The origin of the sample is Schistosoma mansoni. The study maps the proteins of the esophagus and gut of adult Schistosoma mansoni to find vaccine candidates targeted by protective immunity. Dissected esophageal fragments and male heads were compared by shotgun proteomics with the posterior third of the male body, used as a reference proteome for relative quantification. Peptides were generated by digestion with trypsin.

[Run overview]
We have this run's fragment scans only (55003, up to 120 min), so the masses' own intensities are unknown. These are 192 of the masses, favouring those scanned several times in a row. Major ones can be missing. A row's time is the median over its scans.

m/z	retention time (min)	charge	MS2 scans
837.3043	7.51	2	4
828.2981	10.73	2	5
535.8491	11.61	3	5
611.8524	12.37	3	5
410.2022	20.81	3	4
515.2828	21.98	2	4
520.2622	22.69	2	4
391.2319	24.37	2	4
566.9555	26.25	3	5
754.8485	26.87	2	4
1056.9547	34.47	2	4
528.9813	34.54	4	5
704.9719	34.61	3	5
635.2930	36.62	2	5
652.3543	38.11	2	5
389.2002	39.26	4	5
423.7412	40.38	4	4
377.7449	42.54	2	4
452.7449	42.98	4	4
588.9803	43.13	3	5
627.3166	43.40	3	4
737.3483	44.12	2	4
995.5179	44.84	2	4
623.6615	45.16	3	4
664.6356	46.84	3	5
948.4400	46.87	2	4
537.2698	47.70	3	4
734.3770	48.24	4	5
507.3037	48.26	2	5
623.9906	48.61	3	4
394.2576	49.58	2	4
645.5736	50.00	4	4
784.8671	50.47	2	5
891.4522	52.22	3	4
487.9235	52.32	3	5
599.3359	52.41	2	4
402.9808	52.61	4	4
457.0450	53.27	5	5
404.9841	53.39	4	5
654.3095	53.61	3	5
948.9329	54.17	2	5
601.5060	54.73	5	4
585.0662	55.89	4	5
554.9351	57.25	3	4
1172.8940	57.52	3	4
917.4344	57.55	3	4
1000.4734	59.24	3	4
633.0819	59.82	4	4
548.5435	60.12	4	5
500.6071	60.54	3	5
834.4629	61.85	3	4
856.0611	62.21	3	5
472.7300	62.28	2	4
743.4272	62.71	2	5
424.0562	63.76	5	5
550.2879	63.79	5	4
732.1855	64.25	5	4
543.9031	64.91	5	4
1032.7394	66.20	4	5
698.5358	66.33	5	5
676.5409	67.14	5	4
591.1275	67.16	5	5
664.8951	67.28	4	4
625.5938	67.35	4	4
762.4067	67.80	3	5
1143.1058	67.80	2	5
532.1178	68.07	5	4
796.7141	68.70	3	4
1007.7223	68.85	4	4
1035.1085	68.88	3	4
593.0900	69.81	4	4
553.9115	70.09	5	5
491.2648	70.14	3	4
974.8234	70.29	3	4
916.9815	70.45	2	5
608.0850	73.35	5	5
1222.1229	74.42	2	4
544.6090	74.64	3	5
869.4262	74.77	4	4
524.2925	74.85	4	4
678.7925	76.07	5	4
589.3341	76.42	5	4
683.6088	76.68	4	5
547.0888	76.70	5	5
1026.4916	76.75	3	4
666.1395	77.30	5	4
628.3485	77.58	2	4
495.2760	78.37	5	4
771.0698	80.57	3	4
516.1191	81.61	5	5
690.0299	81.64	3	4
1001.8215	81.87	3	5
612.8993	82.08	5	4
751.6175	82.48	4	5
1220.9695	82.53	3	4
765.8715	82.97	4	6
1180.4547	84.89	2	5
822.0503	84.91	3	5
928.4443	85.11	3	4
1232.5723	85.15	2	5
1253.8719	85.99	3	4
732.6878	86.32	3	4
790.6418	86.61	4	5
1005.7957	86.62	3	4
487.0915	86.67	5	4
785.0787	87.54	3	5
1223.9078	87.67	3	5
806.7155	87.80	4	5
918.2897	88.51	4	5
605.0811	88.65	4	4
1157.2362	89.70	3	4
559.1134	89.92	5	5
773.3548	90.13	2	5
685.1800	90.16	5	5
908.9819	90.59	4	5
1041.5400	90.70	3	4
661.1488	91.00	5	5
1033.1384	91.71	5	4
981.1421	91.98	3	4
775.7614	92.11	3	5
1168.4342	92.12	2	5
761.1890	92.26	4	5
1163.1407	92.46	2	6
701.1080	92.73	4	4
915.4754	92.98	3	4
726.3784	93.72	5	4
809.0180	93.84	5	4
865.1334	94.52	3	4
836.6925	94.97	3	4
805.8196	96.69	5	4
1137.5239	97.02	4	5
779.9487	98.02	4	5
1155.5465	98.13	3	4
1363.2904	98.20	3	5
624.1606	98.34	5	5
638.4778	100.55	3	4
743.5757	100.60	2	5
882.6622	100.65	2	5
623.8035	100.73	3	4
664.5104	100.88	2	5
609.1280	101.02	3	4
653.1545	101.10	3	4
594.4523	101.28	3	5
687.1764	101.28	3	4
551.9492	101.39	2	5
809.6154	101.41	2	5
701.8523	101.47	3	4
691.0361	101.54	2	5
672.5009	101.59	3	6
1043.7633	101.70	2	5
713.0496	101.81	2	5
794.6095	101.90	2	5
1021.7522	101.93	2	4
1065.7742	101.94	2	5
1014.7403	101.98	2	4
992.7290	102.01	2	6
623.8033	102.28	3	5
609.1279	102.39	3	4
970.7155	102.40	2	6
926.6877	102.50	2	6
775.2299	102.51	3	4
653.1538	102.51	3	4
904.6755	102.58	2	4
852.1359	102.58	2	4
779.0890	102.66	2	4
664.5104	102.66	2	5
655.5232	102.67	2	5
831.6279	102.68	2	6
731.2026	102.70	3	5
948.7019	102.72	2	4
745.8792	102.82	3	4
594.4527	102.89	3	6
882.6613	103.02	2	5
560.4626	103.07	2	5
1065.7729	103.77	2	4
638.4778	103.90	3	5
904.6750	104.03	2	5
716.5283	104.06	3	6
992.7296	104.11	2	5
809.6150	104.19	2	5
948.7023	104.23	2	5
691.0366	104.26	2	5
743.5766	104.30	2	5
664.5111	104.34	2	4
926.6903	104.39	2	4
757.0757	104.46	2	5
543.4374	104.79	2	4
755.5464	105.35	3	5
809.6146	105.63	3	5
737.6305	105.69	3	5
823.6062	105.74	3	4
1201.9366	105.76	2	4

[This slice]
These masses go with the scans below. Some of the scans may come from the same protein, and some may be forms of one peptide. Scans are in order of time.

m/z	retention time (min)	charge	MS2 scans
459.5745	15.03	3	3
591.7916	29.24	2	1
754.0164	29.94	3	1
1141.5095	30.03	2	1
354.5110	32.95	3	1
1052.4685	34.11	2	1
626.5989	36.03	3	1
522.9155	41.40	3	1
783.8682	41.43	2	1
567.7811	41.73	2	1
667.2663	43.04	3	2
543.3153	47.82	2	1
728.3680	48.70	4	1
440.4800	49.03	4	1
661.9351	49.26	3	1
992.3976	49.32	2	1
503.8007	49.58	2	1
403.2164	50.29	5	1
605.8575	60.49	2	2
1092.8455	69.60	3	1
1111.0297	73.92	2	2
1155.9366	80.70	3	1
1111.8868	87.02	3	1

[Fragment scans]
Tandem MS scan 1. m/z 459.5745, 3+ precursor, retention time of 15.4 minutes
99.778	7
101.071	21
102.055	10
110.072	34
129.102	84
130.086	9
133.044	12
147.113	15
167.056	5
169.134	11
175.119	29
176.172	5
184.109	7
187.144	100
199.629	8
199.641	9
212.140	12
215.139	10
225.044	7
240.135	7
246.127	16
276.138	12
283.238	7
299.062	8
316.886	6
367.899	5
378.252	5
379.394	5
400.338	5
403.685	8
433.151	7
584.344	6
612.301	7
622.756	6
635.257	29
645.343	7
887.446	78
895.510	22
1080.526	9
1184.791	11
Peptide call: unknown

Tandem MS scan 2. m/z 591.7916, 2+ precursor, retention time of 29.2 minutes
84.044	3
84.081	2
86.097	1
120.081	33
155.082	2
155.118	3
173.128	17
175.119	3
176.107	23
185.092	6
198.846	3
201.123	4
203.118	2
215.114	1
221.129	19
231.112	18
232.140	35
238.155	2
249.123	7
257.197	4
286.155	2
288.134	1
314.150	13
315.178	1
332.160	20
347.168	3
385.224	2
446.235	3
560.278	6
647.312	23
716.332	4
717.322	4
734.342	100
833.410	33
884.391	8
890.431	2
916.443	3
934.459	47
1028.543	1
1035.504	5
Peptide call: FTTVSSNVDGR (prob. 99%)
From: Translationally-controlled tumor protein homolog (TCTP, Q95WA2)
Fragment ions:
84.044	3	n/a
84.081	2	n/a
86.097	1	n/a
120.081	33	immonium F
155.082	2	n/a
155.118	3	n/a
173.128	17	int. TV-CO
175.119	3	y1
176.107	23	n/a
185.092	6	n/a
198.846	3	n/a
201.123	4	int. TV
203.118	2	n/a
215.114	1	y2-NH3
221.129	19	a2
231.112	18	b2-H2O
232.140	35	y2
238.155	2	n/a
249.123	7	b2
257.197	4	n/a
286.155	2	n/a
288.134	1	n/a
314.150	13	n/a
315.178	1	n/a
332.160	20	b3-H2O
347.168	3	y3
385.224	2	n/a
446.235	3	y4
560.278	6	y5
647.312	23	y6
716.332	4	y7-H2O
717.322	4	y7-NH3
734.342	100	y7
833.410	33	y8
884.391	8	n/a
890.431	2	n/a
916.443	3	y9-H2O
934.459	47	y9
1028.543	1	n/a
1035.504	5	y10

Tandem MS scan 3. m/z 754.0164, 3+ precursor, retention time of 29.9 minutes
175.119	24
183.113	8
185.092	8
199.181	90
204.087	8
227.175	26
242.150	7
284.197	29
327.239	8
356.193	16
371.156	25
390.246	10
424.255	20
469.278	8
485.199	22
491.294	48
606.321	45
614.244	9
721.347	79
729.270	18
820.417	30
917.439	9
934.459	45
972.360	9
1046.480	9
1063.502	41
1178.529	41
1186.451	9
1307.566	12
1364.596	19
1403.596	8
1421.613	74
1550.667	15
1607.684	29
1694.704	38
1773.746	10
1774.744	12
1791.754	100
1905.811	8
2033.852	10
Peptide call: LIGANPSGEGGEDENVDDTSKR (prob. 99%)
From: Translationally-controlled tumor protein homolog (TCTP, Q95WA2)
Fragment ions:
175.119	24	y1
183.113	8	n/a
185.092	8	int. PS
199.181	90	a2
204.087	8	n/a
227.175	26	b2
242.150	7	int. IGA
284.197	29	b3
327.239	8	n/a
356.193	16	int. IGAN
371.156	25	int. PSGE
390.246	10	y3
424.255	20	n/a
469.278	8	b5
485.199	22	int. PSGEGG
491.294	48	y4
606.321	45	y5
614.244	9	n/a
721.347	79	y6
729.270	18	n/a
820.417	30	y7
917.439	9	y8-NH3
934.459	45	y8
972.360	9	n/a
1046.480	9	y9-NH3
1063.502	41	y9
1178.529	41	y10
1186.451	9	n/a
1307.566	12	y11
1364.596	19	y12
1403.596	8	y13-H2O
1421.613	74	y13
1550.667	15	y14
1607.684	29	y15
1694.704	38	y16
1773.746	10	y17-H2O
1774.744	12	y17-NH3
1791.754	100	y17
1905.811	8	y18
2033.852	10	y20

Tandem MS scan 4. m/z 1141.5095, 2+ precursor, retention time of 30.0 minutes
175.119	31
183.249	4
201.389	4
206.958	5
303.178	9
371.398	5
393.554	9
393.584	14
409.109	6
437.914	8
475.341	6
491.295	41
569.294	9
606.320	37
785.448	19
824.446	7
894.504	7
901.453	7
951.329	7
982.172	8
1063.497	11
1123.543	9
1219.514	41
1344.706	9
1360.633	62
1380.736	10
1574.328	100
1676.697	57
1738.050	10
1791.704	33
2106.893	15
Peptide call: LIGANPSGEGGEDENVDDTSKR plus a sodium ion in place of a proton (+21.982 Da), site not determined (prob. 40%)
From: Translationally-controlled tumor protein homolog (TCTP, Q95WA2), if the peptide is right
Fragment ions:
175.119	31	y1
183.249	4	n/a
201.389	4	n/a
206.958	5	n/a
303.178	9	n/a
371.398	5	n/a
393.554	9	n/a
393.584	14	n/a
409.109	6	n/a
437.914	8	n/a
475.341	6	n/a
491.295	41	y4
569.294	9	n/a
606.320	37	y5
785.448	19	n/a
824.446	7	n/a
894.504	7	n/a
901.453	7	n/a
951.329	7	n/a
982.172	8	n/a
1063.497	11	y9
1123.543	9	n/a
1219.514	41	b13
1344.706	9	n/a
1360.633	62	n/a
1380.736	10	n/a
1574.328	100	n/a
1676.697	57	b17
1738.050	10	n/a
1791.704	33	b18
2106.893	15	n/a

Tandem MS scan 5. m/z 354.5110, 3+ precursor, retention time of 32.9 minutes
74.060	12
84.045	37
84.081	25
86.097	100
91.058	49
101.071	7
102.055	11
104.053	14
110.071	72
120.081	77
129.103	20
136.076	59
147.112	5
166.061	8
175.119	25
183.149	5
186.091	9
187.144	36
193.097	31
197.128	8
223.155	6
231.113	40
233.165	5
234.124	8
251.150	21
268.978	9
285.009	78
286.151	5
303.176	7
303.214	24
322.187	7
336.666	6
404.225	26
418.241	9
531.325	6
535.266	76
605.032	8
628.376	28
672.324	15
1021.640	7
Peptide call: EFLHMTQR (prob. 99%)
From: Large ribosomal subunit protein eL38 (A0A5K4FC25)
Fragment ions:
74.060	12	immonium T
84.045	37	immonium E-H2O
84.081	25	n/a
86.097	100	immonium L/I
91.058	49	n/a
101.071	7	immonium Q
102.055	11	a1
104.053	14	immonium M
110.071	72	immonium H
120.081	77	immonium F
129.103	20	n/a
136.076	59	n/a
147.112	5	n/a
166.061	8	n/a
175.119	25	y1
183.149	5	n/a
186.091	9	n/a
187.144	36	n/a
193.097	31	n/a
197.128	8	n/a
223.155	6	int. LH-CO
231.113	40	n/a
233.165	5	n/a
234.124	8	n/a
251.150	21	int. LH
268.978	9	n/a
285.009	78	n/a
286.151	5	y2-NH3
303.176	7	y2
303.214	24	n/a
322.187	7	n/a
336.666	6	y5++
404.225	26	y3
418.241	9	n/a
531.325	6	n/a
535.266	76	y4
605.032	8	n/a
628.376	28	n/a
672.324	15	y5
1021.640	7	n/a

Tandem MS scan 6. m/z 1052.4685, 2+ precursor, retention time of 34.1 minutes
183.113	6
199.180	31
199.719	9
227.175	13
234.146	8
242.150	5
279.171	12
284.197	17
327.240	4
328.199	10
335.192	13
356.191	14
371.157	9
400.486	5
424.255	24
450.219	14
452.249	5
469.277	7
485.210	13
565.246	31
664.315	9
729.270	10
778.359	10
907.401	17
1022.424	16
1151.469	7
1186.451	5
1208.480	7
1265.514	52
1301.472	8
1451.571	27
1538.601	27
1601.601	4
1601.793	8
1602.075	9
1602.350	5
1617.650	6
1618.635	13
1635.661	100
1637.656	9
Against scan 3, this peptide measures about 156.10 Da lighter. Shared peaks include scan 3's b2, b3 and b5. Moved by the same mass: that scan's y3 to 234.15 (y2 here), y4 to 335.19 (y3 here), y5 to 450.22 (y4 here), y6 to 565.25 (y5 here), y7 to 664.32 (y6 here).
Peptide call: LIGANPSGEGGEDENVDDTSK (prob. 99%)
From: Translationally-controlled tumor protein homolog (TCTP, Q95WA2)
Fragment ions:
183.113	6	n/a
199.180	31	a2
199.719	9	n/a
227.175	13	b2
234.146	8	y2
242.150	5	int. IGA
279.171	12	n/a
284.197	17	b3
327.240	4	n/a
328.199	10	n/a
335.192	13	y3
356.191	14	int. IGAN
371.157	9	int. PSGE
400.486	5	n/a
424.255	24	n/a
450.219	14	y4
452.249	5	b5-NH3
469.277	7	b5
485.210	13	n/a
565.246	31	y5
664.315	9	y6
729.270	10	n/a
778.359	10	y7
907.401	17	y8
1022.424	16	y9
1151.469	7	y10
1186.451	5	n/a
1208.480	7	y11
1265.514	52	y12
1301.472	8	n/a
1451.571	27	y14
1538.601	27	y15
1601.601	4	n/a
1601.793	8	n/a
1602.075	9	n/a
1602.350	5	n/a
1617.650	6	y16-H2O
1618.635	13	y16-NH3
1635.661	100	y16
1637.656	9	n/a

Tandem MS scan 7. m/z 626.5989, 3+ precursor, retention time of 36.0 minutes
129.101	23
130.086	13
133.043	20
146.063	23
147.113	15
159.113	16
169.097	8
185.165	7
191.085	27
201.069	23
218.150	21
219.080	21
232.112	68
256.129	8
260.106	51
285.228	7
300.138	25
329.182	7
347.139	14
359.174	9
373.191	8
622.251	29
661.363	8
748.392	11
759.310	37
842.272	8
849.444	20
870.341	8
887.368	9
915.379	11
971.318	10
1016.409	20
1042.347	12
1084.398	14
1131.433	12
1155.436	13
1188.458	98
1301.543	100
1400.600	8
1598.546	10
Peptide call: MSVC[Carbamidomethyl]VLGDEQHC[Carbamidomethyl]DEAK (prob. 99%)
From: Large ribosomal subunit protein uL1 (G4VJT2)
Fragment ions:
129.101	23	y1-H2O
130.086	13	y1-NH3
133.043	20	immonium C(cam)
146.063	23	n/a
147.113	15	y1
159.113	16	n/a
169.097	8	n/a
185.165	7	n/a
191.085	27	a2
201.069	23	b2-H2O
218.150	21	y2
219.080	21	b2
232.112	68	int. VC[Carbamidomethyl]-CO
256.129	8	n/a
260.106	51	int. VC[Carbamidomethyl]
285.228	7	n/a
300.138	25	b3-H2O
329.182	7	y3-H2O
347.139	14	int. SVC[Carbamidomethyl]
359.174	9	int. VC[Carbamidomethyl]V
373.191	8	int. C[Carbamidomethyl]VL
622.251	29	y5
661.363	8	n/a
748.392	11	n/a
759.310	37	y6
842.272	8	n/a
849.444	20	n/a
870.341	8	y7-NH3
887.368	9	y7
915.379	11	n/a
971.318	10	n/a
1016.409	20	y8
1042.347	12	n/a
1084.398	14	n/a
1131.433	12	y9
1155.436	13	n/a
1188.458	98	y10
1301.543	100	y11
1400.600	8	y12
1598.546	10	n/a

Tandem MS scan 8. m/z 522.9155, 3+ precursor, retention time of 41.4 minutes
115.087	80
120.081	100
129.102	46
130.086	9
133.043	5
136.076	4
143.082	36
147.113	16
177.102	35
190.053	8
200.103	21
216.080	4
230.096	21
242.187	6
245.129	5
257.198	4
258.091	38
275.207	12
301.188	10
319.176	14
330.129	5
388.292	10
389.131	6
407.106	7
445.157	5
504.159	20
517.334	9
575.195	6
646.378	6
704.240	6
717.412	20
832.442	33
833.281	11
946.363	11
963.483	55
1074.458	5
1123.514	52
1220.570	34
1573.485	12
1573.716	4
Peptide call: AAGFPC[Carbamidomethyl]MDAEELKK (prob. 99%)
From: Large ribosomal subunit protein uL1 (G4VJT2)
Fragment ions:
115.087	80	a2
120.081	100	immonium F
129.102	46	y1-H2O
130.086	9	y1-NH3
133.043	5	immonium C(cam)
136.076	4	n/a
143.082	36	b2
147.113	16	y1
177.102	35	n/a
190.053	8	n/a
200.103	21	b3
216.080	4	n/a
230.096	21	int. PC[Carbamidomethyl]-CO
242.187	6	int. LK
245.129	5	int. FP
257.198	4	y2-H2O
258.091	38	int. PC[Carbamidomethyl]
275.207	12	y2
301.188	10	n/a
319.176	14	n/a
330.129	5	int. AEE
388.292	10	y3
389.131	6	int. PC[Carbamidomethyl]M
407.106	7	int. C[Carbamidomethyl]MD
445.157	5	int. DAEE
504.159	20	int. PC[Carbamidomethyl]MD
517.334	9	y4
575.195	6	int. PC[Carbamidomethyl]MDA
646.378	6	y5
704.240	6	int. PC[Carbamidomethyl]MDAE
717.412	20	y6
832.442	33	y7
833.281	11	n/a
946.363	11	n/a
963.483	55	y8
1074.458	5	n/a
1123.514	52	y9
1220.570	34	y10
1573.485	12	n/a
1573.716	4	n/a

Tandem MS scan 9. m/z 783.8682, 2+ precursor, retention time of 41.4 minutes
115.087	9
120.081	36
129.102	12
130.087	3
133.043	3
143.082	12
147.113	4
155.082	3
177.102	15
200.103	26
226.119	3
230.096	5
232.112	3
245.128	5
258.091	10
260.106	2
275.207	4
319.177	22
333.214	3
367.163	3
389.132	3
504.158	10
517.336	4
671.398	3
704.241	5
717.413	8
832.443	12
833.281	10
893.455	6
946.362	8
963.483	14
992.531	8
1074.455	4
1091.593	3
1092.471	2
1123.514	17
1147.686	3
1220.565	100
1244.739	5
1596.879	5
Same neutral mass as scan 8, in a different charge state and at about the same time. Shared peaks include scan 8's y1, y2, y4, y6, y7, y8, y9 and y10.
Peptide call: AAGFPC[Carbamidomethyl]MDAEELKK (prob. 99%)
From: Large ribosomal subunit protein uL1 (G4VJT2)
Fragment ions:
115.087	9	a2
120.081	36	immonium F
129.102	12	y1-H2O
130.087	3	y1-NH3
133.043	3	immonium C(cam)
143.082	12	b2
147.113	4	y1
155.082	3	n/a
177.102	15	n/a
200.103	26	b3
226.119	3	n/a
230.096	5	int. PC[Carbamidomethyl]-CO
232.112	3	n/a
245.128	5	int. FP
258.091	10	int. PC[Carbamidomethyl]
260.106	2	n/a
275.207	4	y2
319.177	22	n/a
333.214	3	n/a
367.163	3	n/a
389.132	3	int. PC[Carbamidomethyl]M
504.158	10	int. PC[Carbamidomethyl]MD
517.336	4	y4
671.398	3	n/a
704.241	5	int. PC[Carbamidomethyl]MDAE
717.413	8	y6
832.443	12	y7
833.281	10	n/a
893.455	6	n/a
946.362	8	n/a
963.483	14	y8
992.531	8	n/a
1074.455	4	n/a
1091.593	3	n/a
1092.471	2	n/a
1123.514	17	y9
1147.686	3	n/a
1220.565	100	y10
1244.739	5	n/a
1596.879	5	n/a
Likely also present: ESVC[Carbamidomethyl]VVDSATSVSVK/2 at m/z 783.89, with y3 (333.21); y9 (893.46); y10 (992.53); y11 (1091.59)

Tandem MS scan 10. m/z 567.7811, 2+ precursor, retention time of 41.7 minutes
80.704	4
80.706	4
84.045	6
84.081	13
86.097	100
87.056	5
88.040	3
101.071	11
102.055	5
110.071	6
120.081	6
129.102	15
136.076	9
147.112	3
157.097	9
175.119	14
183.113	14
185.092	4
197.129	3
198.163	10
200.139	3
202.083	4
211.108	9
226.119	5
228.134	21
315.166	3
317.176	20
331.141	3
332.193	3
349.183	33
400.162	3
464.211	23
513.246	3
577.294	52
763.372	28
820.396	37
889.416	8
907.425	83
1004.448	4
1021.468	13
Peptide call: LNSGWLDSSR (prob. 99%)
From: PH domain-containing protein (G4VRK9)
Fragment ions:
80.704	4	n/a
80.706	4	n/a
84.045	6	n/a
84.081	13	n/a
86.097	100	immonium L/I
87.056	5	immonium N
88.040	3	immonium D
101.071	11	n/a
102.055	5	n/a
110.071	6	n/a
120.081	6	n/a
129.102	15	n/a
136.076	9	n/a
147.112	3	n/a
157.097	9	n/a
175.119	14	y1
183.113	14	n/a
185.092	4	n/a
197.129	3	n/a
198.163	10	n/a
200.139	3	a2
202.083	4	int. NS
211.108	9	b2-NH3
226.119	5	n/a
228.134	21	b2
315.166	3	b3
317.176	20	n/a
331.141	3	int. SGW
332.193	3	n/a
349.183	33	y3
400.162	3	n/a
464.211	23	y4
513.246	3	n/a
577.294	52	y5
763.372	28	y6
820.396	37	y7
889.416	8	y8-H2O
907.425	83	y8
1004.448	4	y9-NH3
1021.468	13	y9

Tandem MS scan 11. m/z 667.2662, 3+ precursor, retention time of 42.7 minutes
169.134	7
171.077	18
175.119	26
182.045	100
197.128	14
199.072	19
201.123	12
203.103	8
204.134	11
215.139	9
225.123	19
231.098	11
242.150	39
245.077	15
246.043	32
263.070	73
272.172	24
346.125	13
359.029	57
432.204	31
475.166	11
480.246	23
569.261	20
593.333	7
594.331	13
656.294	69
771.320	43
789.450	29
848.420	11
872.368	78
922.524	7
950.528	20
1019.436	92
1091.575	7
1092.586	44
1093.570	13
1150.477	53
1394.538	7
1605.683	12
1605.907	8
Peptide call: DM[Oxidation]ITEDEMFTDSHC[Carbamidomethyl]PR (prob. 99%)
From: Translationally-controlled tumor protein homolog (TCTP, Q95WA2)
Fragment ions:
169.134	7	n/a
171.077	18	n/a
175.119	26	y1
182.045	100	n/a
197.128	14	int. IT-H2O
199.072	19	b2-CH4SO
201.123	12	n/a
203.103	8	int. TE-CO
204.134	11	n/a
215.139	9	int. IT
225.123	19	n/a
231.098	11	int. TE
242.150	39	n/a
245.077	15	int. ED
246.043	32	n/a
263.070	73	b2
272.172	24	y2
346.125	13	int. TED
359.029	57	n/a
432.204	31	y3
475.166	11	int. TEDE
480.246	23	n/a
569.261	20	y4
593.333	7	n/a
594.331	13	n/a
656.294	69	y5
771.320	43	y6
789.450	29	n/a
848.420	11	n/a
872.368	78	y7
922.524	7	n/a
950.528	20	n/a
1019.436	92	y8
1091.575	7	n/a
1092.586	44	n/a
1093.570	13	n/a
1150.477	53	y9
1394.538	7	y11
1605.683	12	n/a
1605.907	8	n/a

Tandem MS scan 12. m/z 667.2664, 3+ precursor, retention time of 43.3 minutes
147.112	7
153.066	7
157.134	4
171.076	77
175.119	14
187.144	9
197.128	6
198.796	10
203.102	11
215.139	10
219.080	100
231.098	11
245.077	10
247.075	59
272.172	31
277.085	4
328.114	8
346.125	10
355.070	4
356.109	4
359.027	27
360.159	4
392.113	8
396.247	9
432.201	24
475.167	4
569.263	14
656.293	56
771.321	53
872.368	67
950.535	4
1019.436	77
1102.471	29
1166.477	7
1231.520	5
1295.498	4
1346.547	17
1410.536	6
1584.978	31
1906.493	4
Same precursor as scan 11. A modification may sit on another residue here, which would move the fragments between the two sites. Shared peaks include that scan's y1, y2, y3, y4, y5, y6, y7 and y8.
Peptide call: DMITEDEM[Oxidation]FTDSHC[Carbamidomethyl]PR (prob. 99%)
From: Translationally-controlled tumor protein homolog (TCTP, Q95WA2)
Fragment ions:
147.112	7	n/a
153.066	7	n/a
157.134	4	n/a
171.076	77	n/a
175.119	14	y1
187.144	9	int. IT-CO
197.128	6	int. IT-H2O
198.796	10	n/a
203.102	11	int. TE-CO
215.139	10	int. IT
219.080	100	a2
231.098	11	int. TE
245.077	10	int. ED
247.075	59	b2
272.172	31	y2
277.085	4	int. EM[Oxidation]
328.114	8	int. TED-H2O
346.125	10	int. TED
355.070	4	n/a
356.109	4	n/a
359.027	27	n/a
360.159	4	b3
392.113	8	int. DEM[Oxidation]
396.247	9	n/a
432.201	24	y3
475.167	4	int. TEDE
569.263	14	y4
656.293	56	y5
771.321	53	y6
872.368	67	y7
950.535	4	n/a
1019.436	77	y8
1102.471	29	y9-CH4SO
1166.477	7	y9
1231.520	5	y10-CH4SO
1295.498	4	n/a
1346.547	17	y11-CH4SO
1410.536	6	y11
1584.978	31	n/a
1906.493	4	n/a

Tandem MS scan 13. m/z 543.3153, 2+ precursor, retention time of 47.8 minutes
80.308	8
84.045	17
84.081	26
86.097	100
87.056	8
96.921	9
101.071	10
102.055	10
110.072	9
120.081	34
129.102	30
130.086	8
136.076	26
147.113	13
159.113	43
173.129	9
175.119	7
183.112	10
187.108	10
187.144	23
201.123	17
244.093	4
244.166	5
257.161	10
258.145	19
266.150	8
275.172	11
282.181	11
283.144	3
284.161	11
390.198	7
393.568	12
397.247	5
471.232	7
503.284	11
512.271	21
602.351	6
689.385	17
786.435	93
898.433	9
Peptide call: LSVPSVLDQK (prob. 99%)
From: PH domain-containing protein (G4VRK9)
Fragment ions:
80.308	8	n/a
84.045	17	immonium Q-NH3
84.081	26	immonium K-NH3
86.097	100	immonium L/I
87.056	8	n/a
96.921	9	n/a
101.071	10	immonium Q
102.055	10	n/a
110.072	9	n/a
120.081	34	n/a
129.102	30	y1-H2O
130.086	8	y1-NH3
136.076	26	n/a
147.113	13	y1
159.113	43	int. SV-CO
173.129	9	a2
175.119	7	n/a
183.112	10	b2-H2O
187.108	10	int. SV
187.144	23	n/a
201.123	17	b2
244.093	4	int. DQ
244.166	5	n/a
257.161	10	y2-H2O
258.145	19	y2-NH3
266.150	8	int. SVP-H2O
275.172	11	y2
282.181	11	b3-H2O
283.144	3	n/a
284.161	11	int. SVP
390.198	7	y3
393.568	12	n/a
397.247	5	b4
471.232	7	n/a
503.284	11	y4
512.271	21	int. PSVLD
602.351	6	y5
689.385	17	y6
786.435	93	y7
898.433	9	n/a

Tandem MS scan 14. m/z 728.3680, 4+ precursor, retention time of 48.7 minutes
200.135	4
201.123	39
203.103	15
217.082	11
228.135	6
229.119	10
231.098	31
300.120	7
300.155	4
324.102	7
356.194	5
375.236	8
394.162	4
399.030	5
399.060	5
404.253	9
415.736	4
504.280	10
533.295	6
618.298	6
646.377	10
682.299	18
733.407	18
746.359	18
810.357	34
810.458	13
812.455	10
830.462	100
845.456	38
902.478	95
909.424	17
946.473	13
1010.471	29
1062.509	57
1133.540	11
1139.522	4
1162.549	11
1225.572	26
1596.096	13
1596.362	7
Peptide call: NLQNAIRPTGHDMTDTSEVPSLEGSIK (prob. 90%)
From: PH domain-containing protein (G4VRK9)
Fragment ions:
200.135	4	n/a
201.123	39	n/a
203.103	15	n/a
217.082	11	n/a
228.135	6	b2
229.119	10	n/a
231.098	31	n/a
300.120	7	n/a
300.155	4	int. LEG
324.102	7	n/a
356.194	5	b3
375.236	8	n/a
394.162	4	n/a
399.030	5	n/a
399.060	5	n/a
404.253	9	y4
415.736	4	y8++
504.280	10	n/a
533.295	6	y5
618.298	6	b17+++
646.377	10	y6
682.299	18	n/a
733.407	18	y7
746.359	18	n/a
810.357	34	n/a
810.458	13	b7
812.455	10	y8-H2O
830.462	100	y8
845.456	38	n/a
902.478	95	n/a
909.424	17	n/a
946.473	13	n/a
1010.471	29	n/a
1062.509	57	n/a
1133.540	11	n/a
1139.522	4	n/a
1162.549	11	n/a
1225.572	26	n/a
1596.096	13	n/a
1596.362	7	n/a
Likely also present: TEYC[Carbamidomethyl]GPMIESLR/2 at m/z 728.34, with b2 (231.10); y3 (375.24); b3 (394.16); y4 (504.28); y7 (845.46); y8 (902.48); y9 (1062.51); y10 (1225.57)

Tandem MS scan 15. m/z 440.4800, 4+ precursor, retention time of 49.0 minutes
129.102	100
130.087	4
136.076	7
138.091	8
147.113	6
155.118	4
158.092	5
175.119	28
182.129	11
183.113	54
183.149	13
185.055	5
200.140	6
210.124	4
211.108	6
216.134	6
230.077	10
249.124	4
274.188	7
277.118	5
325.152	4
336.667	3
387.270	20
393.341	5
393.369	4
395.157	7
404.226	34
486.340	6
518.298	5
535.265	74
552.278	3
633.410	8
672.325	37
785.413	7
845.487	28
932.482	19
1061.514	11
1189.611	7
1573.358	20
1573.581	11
Against scan 5, the neutral mass is about 697.38 Da heavier. The peaks in common include that scan's y1, y3, y4, y5 and y5++.
Peptide call: QVDNIKEFLHMTQR (prob. 99%)
From: Large ribosomal subunit protein eL38 (A0A5K4FC25)
Fragment ions:
129.102	100	n/a
130.087	4	n/a
136.076	7	n/a
138.091	8	n/a
147.113	6	n/a
155.118	4	n/a
158.092	5	y1-NH3
175.119	28	y1
182.129	11	n/a
183.113	54	n/a
183.149	13	n/a
185.055	5	n/a
200.140	6	a2
210.124	4	b2-H2O
211.108	6	b2-NH3
216.134	6	n/a
230.077	10	int. DN
249.124	4	int. EF-CO
274.188	7	n/a
277.118	5	int. EF
325.152	4	b3-H2O
336.667	3	y5++
387.270	20	n/a
393.341	5	n/a
393.369	4	n/a
395.157	7	n/a
404.226	34	y3
486.340	6	n/a
518.298	5	int. IKEF
535.265	74	y4
552.278	3	b5-H2O
633.410	8	n/a
672.325	37	y5
785.413	7	y6
845.487	28	n/a
932.482	19	y7
1061.514	11	y8
1189.611	7	y9
1573.358	20	n/a
1573.581	11	n/a
Likely also present: SKPLKSFKPDFVLVR/4 at m/z 441.02, with b2 (216.13); y2 (274.19); y3 (387.27); y4 (486.34); y5 (633.41); y7 (845.49)

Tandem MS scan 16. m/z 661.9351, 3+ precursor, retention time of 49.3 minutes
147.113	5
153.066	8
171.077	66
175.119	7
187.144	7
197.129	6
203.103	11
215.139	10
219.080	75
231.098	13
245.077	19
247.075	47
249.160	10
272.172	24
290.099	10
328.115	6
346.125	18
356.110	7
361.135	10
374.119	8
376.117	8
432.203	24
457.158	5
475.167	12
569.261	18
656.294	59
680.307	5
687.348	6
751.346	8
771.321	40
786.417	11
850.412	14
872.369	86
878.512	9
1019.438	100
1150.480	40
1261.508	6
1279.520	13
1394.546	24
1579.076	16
Against scan 11, the neutral mass is about 15.99 Da lighter. Shared peaks include that scan's y3, y4, y5, y6, y7, y8, y9 and y11. Shifted by that mass: scan 11's b2 to 247.08.
Peptide call: DMITEDEMFTDSHC[Carbamidomethyl]PR (prob. 99%)
From: Translationally-controlled tumor protein homolog (TCTP, Q95WA2)
Fragment ions:
147.113	5	n/a
153.066	8	n/a
171.077	66	n/a
175.119	7	y1
187.144	7	int. IT-CO
197.129	6	int. IT-H2O
203.103	11	int. TE-CO
215.139	10	int. IT
219.080	75	a2
231.098	13	int. TE
245.077	19	int. ED
247.075	47	b2
249.160	10	n/a
272.172	24	y2
290.099	10	n/a
328.115	6	int. TED-H2O
346.125	18	int. TED
356.110	7	int. EDE-H2O
361.135	10	n/a
374.119	8	int. EDE
376.117	8	int. DEM
432.203	24	y3
457.158	5	n/a
475.167	12	int. TEDE
569.261	18	y4
656.294	59	y5
680.307	5	n/a
687.348	6	n/a
751.346	8	n/a
771.321	40	y6
786.417	11	n/a
850.412	14	n/a
872.369	86	y7
878.512	9	n/a
1019.438	100	y8
1150.480	40	y9
1261.508	6	y10-H2O
1279.520	13	y10
1394.546	24	y11
1579.076	16	n/a

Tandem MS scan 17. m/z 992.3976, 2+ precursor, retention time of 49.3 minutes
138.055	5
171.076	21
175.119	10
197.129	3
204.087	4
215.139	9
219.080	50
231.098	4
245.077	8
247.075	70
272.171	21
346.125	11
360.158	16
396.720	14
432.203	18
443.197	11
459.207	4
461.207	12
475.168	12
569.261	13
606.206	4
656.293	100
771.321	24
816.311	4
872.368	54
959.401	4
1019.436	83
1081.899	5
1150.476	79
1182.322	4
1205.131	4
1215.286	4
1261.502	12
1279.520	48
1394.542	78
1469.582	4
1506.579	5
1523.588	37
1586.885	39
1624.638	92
The same neutral mass as scan 16, at another charge and at about the same time. The peaks in common include that scan's y4, y5, y6, y7, y8, y9, y10 and y11.
Peptide call: DMITEDEMFTDSHC[Carbamidomethyl]PR (prob. 99%)
From: Translationally-controlled tumor protein homolog (TCTP, Q95WA2)
Fragment ions:
138.055	5	n/a
171.076	21	n/a
175.119	10	y1
197.129	3	int. IT-H2O
204.087	4	n/a
215.139	9	int. IT
219.080	50	a2
231.098	4	int. TE
245.077	8	int. ED
247.075	70	b2
272.171	21	y2
346.125	11	int. TED
360.158	16	b3
396.720	14	n/a
432.203	18	y3
443.197	11	b4-H2O
459.207	4	int. ITED
461.207	12	b4
475.168	12	int. TEDE
569.261	13	y4
606.206	4	n/a
656.293	100	y5
771.321	24	y6
816.311	4	b7-H2O
872.368	54	y7
959.401	4	n/a
1019.436	83	y8
1081.899	5	n/a
1150.476	79	y9
1182.322	4	n/a
1205.131	4	n/a
1215.286	4	n/a
1261.502	12	y10-H2O
1279.520	48	y10
1394.542	78	y11
1469.582	4	n/a
1506.579	5	n/a
1523.588	37	y12
1586.885	39	n/a
1624.638	92	y13

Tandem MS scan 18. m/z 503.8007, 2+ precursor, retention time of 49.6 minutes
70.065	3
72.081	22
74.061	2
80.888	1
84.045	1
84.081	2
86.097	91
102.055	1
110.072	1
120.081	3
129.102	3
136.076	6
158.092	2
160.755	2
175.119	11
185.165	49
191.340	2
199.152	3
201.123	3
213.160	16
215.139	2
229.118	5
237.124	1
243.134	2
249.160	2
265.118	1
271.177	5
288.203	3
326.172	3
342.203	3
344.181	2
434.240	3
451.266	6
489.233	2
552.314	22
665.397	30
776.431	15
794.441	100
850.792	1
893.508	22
Peptide call: IVELTYLR (prob. 99%)
From: Ras suppressor protein 1 (A0A5K4FEG8)
Fragment ions:
70.065	3	n/a
72.081	22	immonium V
74.061	2	immonium T
80.888	1	n/a
84.045	1	immonium E-H2O
84.081	2	n/a
86.097	91	immonium L/I
102.055	1	immonium E
110.072	1	n/a
120.081	3	n/a
129.102	3	n/a
136.076	6	immonium Y
158.092	2	y1-NH3
160.755	2	n/a
175.119	11	y1
185.165	49	a2
191.340	2	n/a
199.152	3	n/a
201.123	3	int. VE-CO
213.160	16	b2
215.139	2	int. LT
229.118	5	int. VE
237.124	1	int. TY-CO
243.134	2	int. EL
249.160	2	n/a
265.118	1	int. TY
271.177	5	y2-NH3
288.203	3	y2
326.172	3	int. ELT-H2O
342.203	3	b3
344.181	2	int. ELT
434.240	3	y3-NH3
451.266	6	y3
489.233	2	n/a
552.314	22	y4
665.397	30	y5
776.431	15	y6-H2O
794.441	100	y6
850.792	1	n/a
893.508	22	y7

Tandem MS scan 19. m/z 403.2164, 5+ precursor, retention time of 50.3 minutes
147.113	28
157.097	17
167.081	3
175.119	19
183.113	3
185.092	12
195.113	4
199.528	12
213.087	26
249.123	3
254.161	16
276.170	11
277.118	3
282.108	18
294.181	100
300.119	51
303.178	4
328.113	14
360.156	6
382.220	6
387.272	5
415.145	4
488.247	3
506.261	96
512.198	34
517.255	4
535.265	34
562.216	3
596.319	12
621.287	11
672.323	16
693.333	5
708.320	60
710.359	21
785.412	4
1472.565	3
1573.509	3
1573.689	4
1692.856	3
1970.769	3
Relative to scan 15, this peptide measures about 253.15 Da heavier. Recurring here: scan 15's y1, y4, y5 and y6.
Peptide call: PRQVDNIKEFLHMTQR (prob. 99%)
From: Large ribosomal subunit protein eL38 (A0A5K4FC25)
Fragment ions:
147.113	28	n/a
157.097	17	n/a
167.081	3	n/a
175.119	19	y1
183.113	3	n/a
185.092	12	n/a
195.113	4	n/a
199.528	12	n/a
213.087	26	n/a
249.123	3	n/a
254.161	16	b2
276.170	11	n/a
277.118	3	n/a
282.108	18	n/a
294.181	100	n/a
300.119	51	n/a
303.178	4	y2
328.113	14	n/a
360.156	6	n/a
382.220	6	b3
387.272	5	n/a
415.145	4	n/a
488.247	3	n/a
506.261	96	n/a
512.198	34	n/a
517.255	4	y4-H2O
535.265	34	y4
562.216	3	n/a
596.319	12	b5
621.287	11	n/a
672.323	16	y5
693.333	5	b6-NH3
708.320	60	n/a
710.359	21	b6
785.412	4	y6
1472.565	3	n/a
1573.509	3	n/a
1573.689	4	n/a
1692.856	3	b14-NH3
1970.769	3	n/a

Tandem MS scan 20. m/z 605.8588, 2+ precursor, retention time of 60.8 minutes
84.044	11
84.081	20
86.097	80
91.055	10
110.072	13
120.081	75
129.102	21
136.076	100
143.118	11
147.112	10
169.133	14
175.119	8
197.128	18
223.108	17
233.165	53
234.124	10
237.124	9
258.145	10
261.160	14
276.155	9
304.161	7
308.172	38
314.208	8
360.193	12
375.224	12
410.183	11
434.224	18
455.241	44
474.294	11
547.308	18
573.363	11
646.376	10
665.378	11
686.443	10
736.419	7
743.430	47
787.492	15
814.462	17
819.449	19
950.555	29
Peptide call: FLYTLVVVEK (prob. 99%)
From: Large ribosomal subunit protein eL38 (A0A5K4FC25)
Fragment ions:
84.044	11	immonium E-H2O
84.081	20	immonium K-NH3
86.097	80	immonium L/I
91.055	10	n/a
110.072	13	n/a
120.081	75	immonium F
129.102	21	y1-H2O
136.076	100	immonium Y
143.118	11	n/a
147.112	10	y1
169.133	14	n/a
175.119	8	n/a
197.128	18	n/a
223.108	17	n/a
233.165	53	a2
234.124	10	n/a
237.124	9	n/a
258.145	10	y2-H2O
261.160	14	b2
276.155	9	y2
304.161	7	n/a
308.172	38	n/a
314.208	8	int. TLV
360.193	12	n/a
375.224	12	y3
410.183	11	n/a
434.224	18	n/a
455.241	44	n/a
474.294	11	y4
547.308	18	n/a
573.363	11	y5
646.376	10	n/a
665.378	11	n/a
686.443	10	y6
736.419	7	n/a
743.430	47	n/a
787.492	15	y7
814.462	17	n/a
819.449	19	n/a
950.555	29	y8

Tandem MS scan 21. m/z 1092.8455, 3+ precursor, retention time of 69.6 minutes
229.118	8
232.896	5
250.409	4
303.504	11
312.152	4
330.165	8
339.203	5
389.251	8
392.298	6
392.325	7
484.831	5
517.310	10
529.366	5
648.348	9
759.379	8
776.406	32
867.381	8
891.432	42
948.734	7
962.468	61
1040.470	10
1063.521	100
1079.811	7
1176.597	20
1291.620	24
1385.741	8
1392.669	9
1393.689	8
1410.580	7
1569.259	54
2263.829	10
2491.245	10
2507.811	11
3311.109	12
Peptide call: ALAC[Carbamidomethyl]FNLETKDDYDDLTDLTADQMQTLR (prob. 90%)
From: Putative membrane associated progesterone receptor (G4V9R2)
Fragment ions:
229.118	8	int. DL
232.896	5	n/a
250.409	4	n/a
303.504	11	n/a
312.152	4	int. DLT-H2O
330.165	8	int. DLT
339.203	5	n/a
389.251	8	y3
392.298	6	n/a
392.325	7	n/a
484.831	5	n/a
517.310	10	y4
529.366	5	n/a
648.348	9	y5
759.379	8	y6-NH3
776.406	32	y6
867.381	8	n/a
891.432	42	y7
948.734	7	n/a
962.468	61	y8
1040.470	10	n/a
1063.521	100	y9
1079.811	7	n/a
1176.597	20	y10
1291.620	24	y11
1385.741	8	n/a
1392.669	9	y12
1393.689	8	n/a
1410.580	7	n/a
1569.259	54	n/a
2263.829	10	n/a
2491.245	10	n/a
2507.811	11	n/a
3311.109	12	n/a

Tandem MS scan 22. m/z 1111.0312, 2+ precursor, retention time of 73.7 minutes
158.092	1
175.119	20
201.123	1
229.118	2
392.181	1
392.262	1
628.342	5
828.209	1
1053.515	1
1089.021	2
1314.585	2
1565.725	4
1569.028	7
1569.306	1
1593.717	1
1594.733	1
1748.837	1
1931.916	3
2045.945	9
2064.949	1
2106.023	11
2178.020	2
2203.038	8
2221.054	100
Peptide call: unidentified

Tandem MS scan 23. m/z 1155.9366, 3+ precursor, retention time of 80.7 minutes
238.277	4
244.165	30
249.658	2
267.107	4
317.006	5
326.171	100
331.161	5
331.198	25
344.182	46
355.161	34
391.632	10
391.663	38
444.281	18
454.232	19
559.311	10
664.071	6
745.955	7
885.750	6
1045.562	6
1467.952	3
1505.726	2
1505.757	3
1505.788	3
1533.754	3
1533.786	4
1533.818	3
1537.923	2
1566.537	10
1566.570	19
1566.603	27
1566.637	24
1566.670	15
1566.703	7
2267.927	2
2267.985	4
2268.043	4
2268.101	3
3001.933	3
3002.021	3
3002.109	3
Peptide call: ITEIPQEVSTLQTLEHLNLFNNC[Carbamidomethyl]IVDISPK (prob. 60%)
From: Ras suppressor protein 1 (A0A5K4FEG8), if the peptide is right
Fragment ions:
238.277	4	n/a
244.165	30	y2
249.658	2	n/a
267.107	4	int. EH
317.006	5	n/a
326.171	100	b3-H2O
331.161	5	n/a
331.198	25	y3
344.182	46	b3
355.161	34	int. PQE
391.632	10	n/a
391.663	38	n/a
444.281	18	y4
454.232	19	int. PQEV
559.311	10	y5
664.071	6	n/a
745.955	7	n/a
885.750	6	n/a
1045.562	6	n/a
1467.952	3	n/a
1505.726	2	n/a
1505.757	3	n/a
1505.788	3	n/a
1533.754	3	n/a
1533.786	4	y13
1533.818	3	n/a
1537.923	2	n/a
1566.537	10	n/a
1566.570	19	n/a
1566.603	27	n/a
1566.637	24	n/a
1566.670	15	n/a
1566.703	7	n/a
2267.927	2	n/a
2267.985	4	n/a
2268.043	4	n/a
2268.101	3	n/a
3001.933	3	n/a
3002.021	3	n/a
3002.109	3	n/a

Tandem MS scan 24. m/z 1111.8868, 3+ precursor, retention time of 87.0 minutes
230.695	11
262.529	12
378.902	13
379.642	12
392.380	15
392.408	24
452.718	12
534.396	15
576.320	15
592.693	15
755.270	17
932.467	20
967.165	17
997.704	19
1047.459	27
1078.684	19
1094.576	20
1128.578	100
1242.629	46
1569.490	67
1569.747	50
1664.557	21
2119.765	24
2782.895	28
Peptide call: ADGNFEVTNVPSGSYIVEVINPVYYFQGVR (prob. 60%)
From: DUF2012 domain-containing protein (A0A3Q0KGP0), if the peptide is right
Fragment ions:
230.695	11	n/a
262.529	12	n/a
378.902	13	n/a
379.642	12	n/a
392.380	15	n/a
392.408	24	n/a
452.718	12	n/a
534.396	15	n/a
576.320	15	n/a
592.693	15	n/a
755.270	17	n/a
932.467	20	y7
967.165	17	n/a
997.704	19	n/a
1047.459	27	b10
1078.684	19	n/a
1094.576	20	n/a
1128.578	100	y9
1242.629	46	y10
1569.490	67	n/a
1569.747	50	n/a
1664.557	21	n/a
2119.765	24	n/a
2782.895	28	n/a

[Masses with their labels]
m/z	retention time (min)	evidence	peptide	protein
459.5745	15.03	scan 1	no label	-
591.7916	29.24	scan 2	FTTVSSNVDGR	TCTP
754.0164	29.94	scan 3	LIGANPSGEGGEDENVDDTSKR	TCTP
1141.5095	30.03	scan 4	LIGANPSGEGGEDENVDDTSKR with a sodium ion in place of a proton (+21.982 Da) (unlocalised) (only a guess)	TCTP, if the peptide is right
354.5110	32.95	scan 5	EFLHMTQR	Large ribosomal subunit protein eL38 (A0A5K4FC25)
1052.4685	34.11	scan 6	LIGANPSGEGGEDENVDDTSK	TCTP
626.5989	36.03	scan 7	MSVC[Carbamidomethyl]VLGDEQHC[Carbamidomethyl]DEAK	Large ribosomal subunit protein uL1 (G4VJT2)
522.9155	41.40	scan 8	AAGFPC[Carbamidomethyl]MDAEELKK	Large ribosomal subunit protein uL1 (G4VJT2)
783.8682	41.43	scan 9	AAGFPC[Carbamidomethyl]MDAEELKK	Large ribosomal subunit protein uL1 (G4VJT2)
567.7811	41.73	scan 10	LNSGWLDSSR	PH domain-containing protein (G4VRK9)
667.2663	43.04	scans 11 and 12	DM[Oxidation]ITEDEMFTDSHC[Carbamidomethyl]PR	TCTP
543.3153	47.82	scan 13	LSVPSVLDQK	PH domain-containing protein (G4VRK9)
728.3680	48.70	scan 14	NLQNAIRPTGHDMTDTSEVPSLEGSIK	PH domain-containing protein (G4VRK9)
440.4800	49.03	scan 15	QVDNIKEFLHMTQR	Large ribosomal subunit protein eL38 (A0A5K4FC25)
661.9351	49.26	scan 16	DMITEDEMFTDSHC[Carbamidomethyl]PR	TCTP
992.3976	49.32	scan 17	DMITEDEMFTDSHC[Carbamidomethyl]PR	TCTP
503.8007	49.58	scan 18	IVELTYLR	Ras suppressor protein 1 (A0A5K4FEG8)
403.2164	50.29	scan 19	PRQVDNIKEFLHMTQR	Large ribosomal subunit protein eL38 (A0A5K4FC25)
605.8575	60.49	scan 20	FLYTLVVVEK	Large ribosomal subunit protein eL38 (A0A5K4FC25)
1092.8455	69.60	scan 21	ALAC[Carbamidomethyl]FNLETKDDYDDLTDLTADQMQTLR	Putative membrane associated progesterone receptor (G4V9R2)
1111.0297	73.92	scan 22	no label	-
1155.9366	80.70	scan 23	ITEIPQEVSTLQTLEHLNLFNNC[Carbamidomethyl]IVDISPK (uncertain)	Ras suppressor protein 1 (A0A5K4FEG8), if the peptide is right
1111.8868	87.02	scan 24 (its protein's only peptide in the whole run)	ADGNFEVTNVPSGSYIVEVINPVYYFQGVR (uncertain)	DUF2012 domain-containing protein (A0A3Q0KGP0), if the peptide is right (rests on one peptide)

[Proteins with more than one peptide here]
- Scans 2, 3, 6, 11, 12, 16 and 17: 4 peptides of Translationally-controlled tumor protein homolog (TCTP, Q95WA2). These scans cover residues 6-21 and 34-66 of its 166 residues. Scan 4 may belong here too.
- Scans 5, 15, 19 and 20: 4 peptides of Large ribosomal subunit protein eL38 (A0A5K4FC25). These scans cover residues 2-17 and 41-50 of its 69 residues.
- Scans 7, 8 and 9: 2 peptides of Large ribosomal subunit protein uL1 (G4VJT2). These scans cover residues 63-92 of its 217 residues.
- Scans 10, 13 and 14: 3 peptides of PH domain-containing protein (G4VRK9). These scans cover residues 280-289, 488-514 and 576-585 of its 854 residues.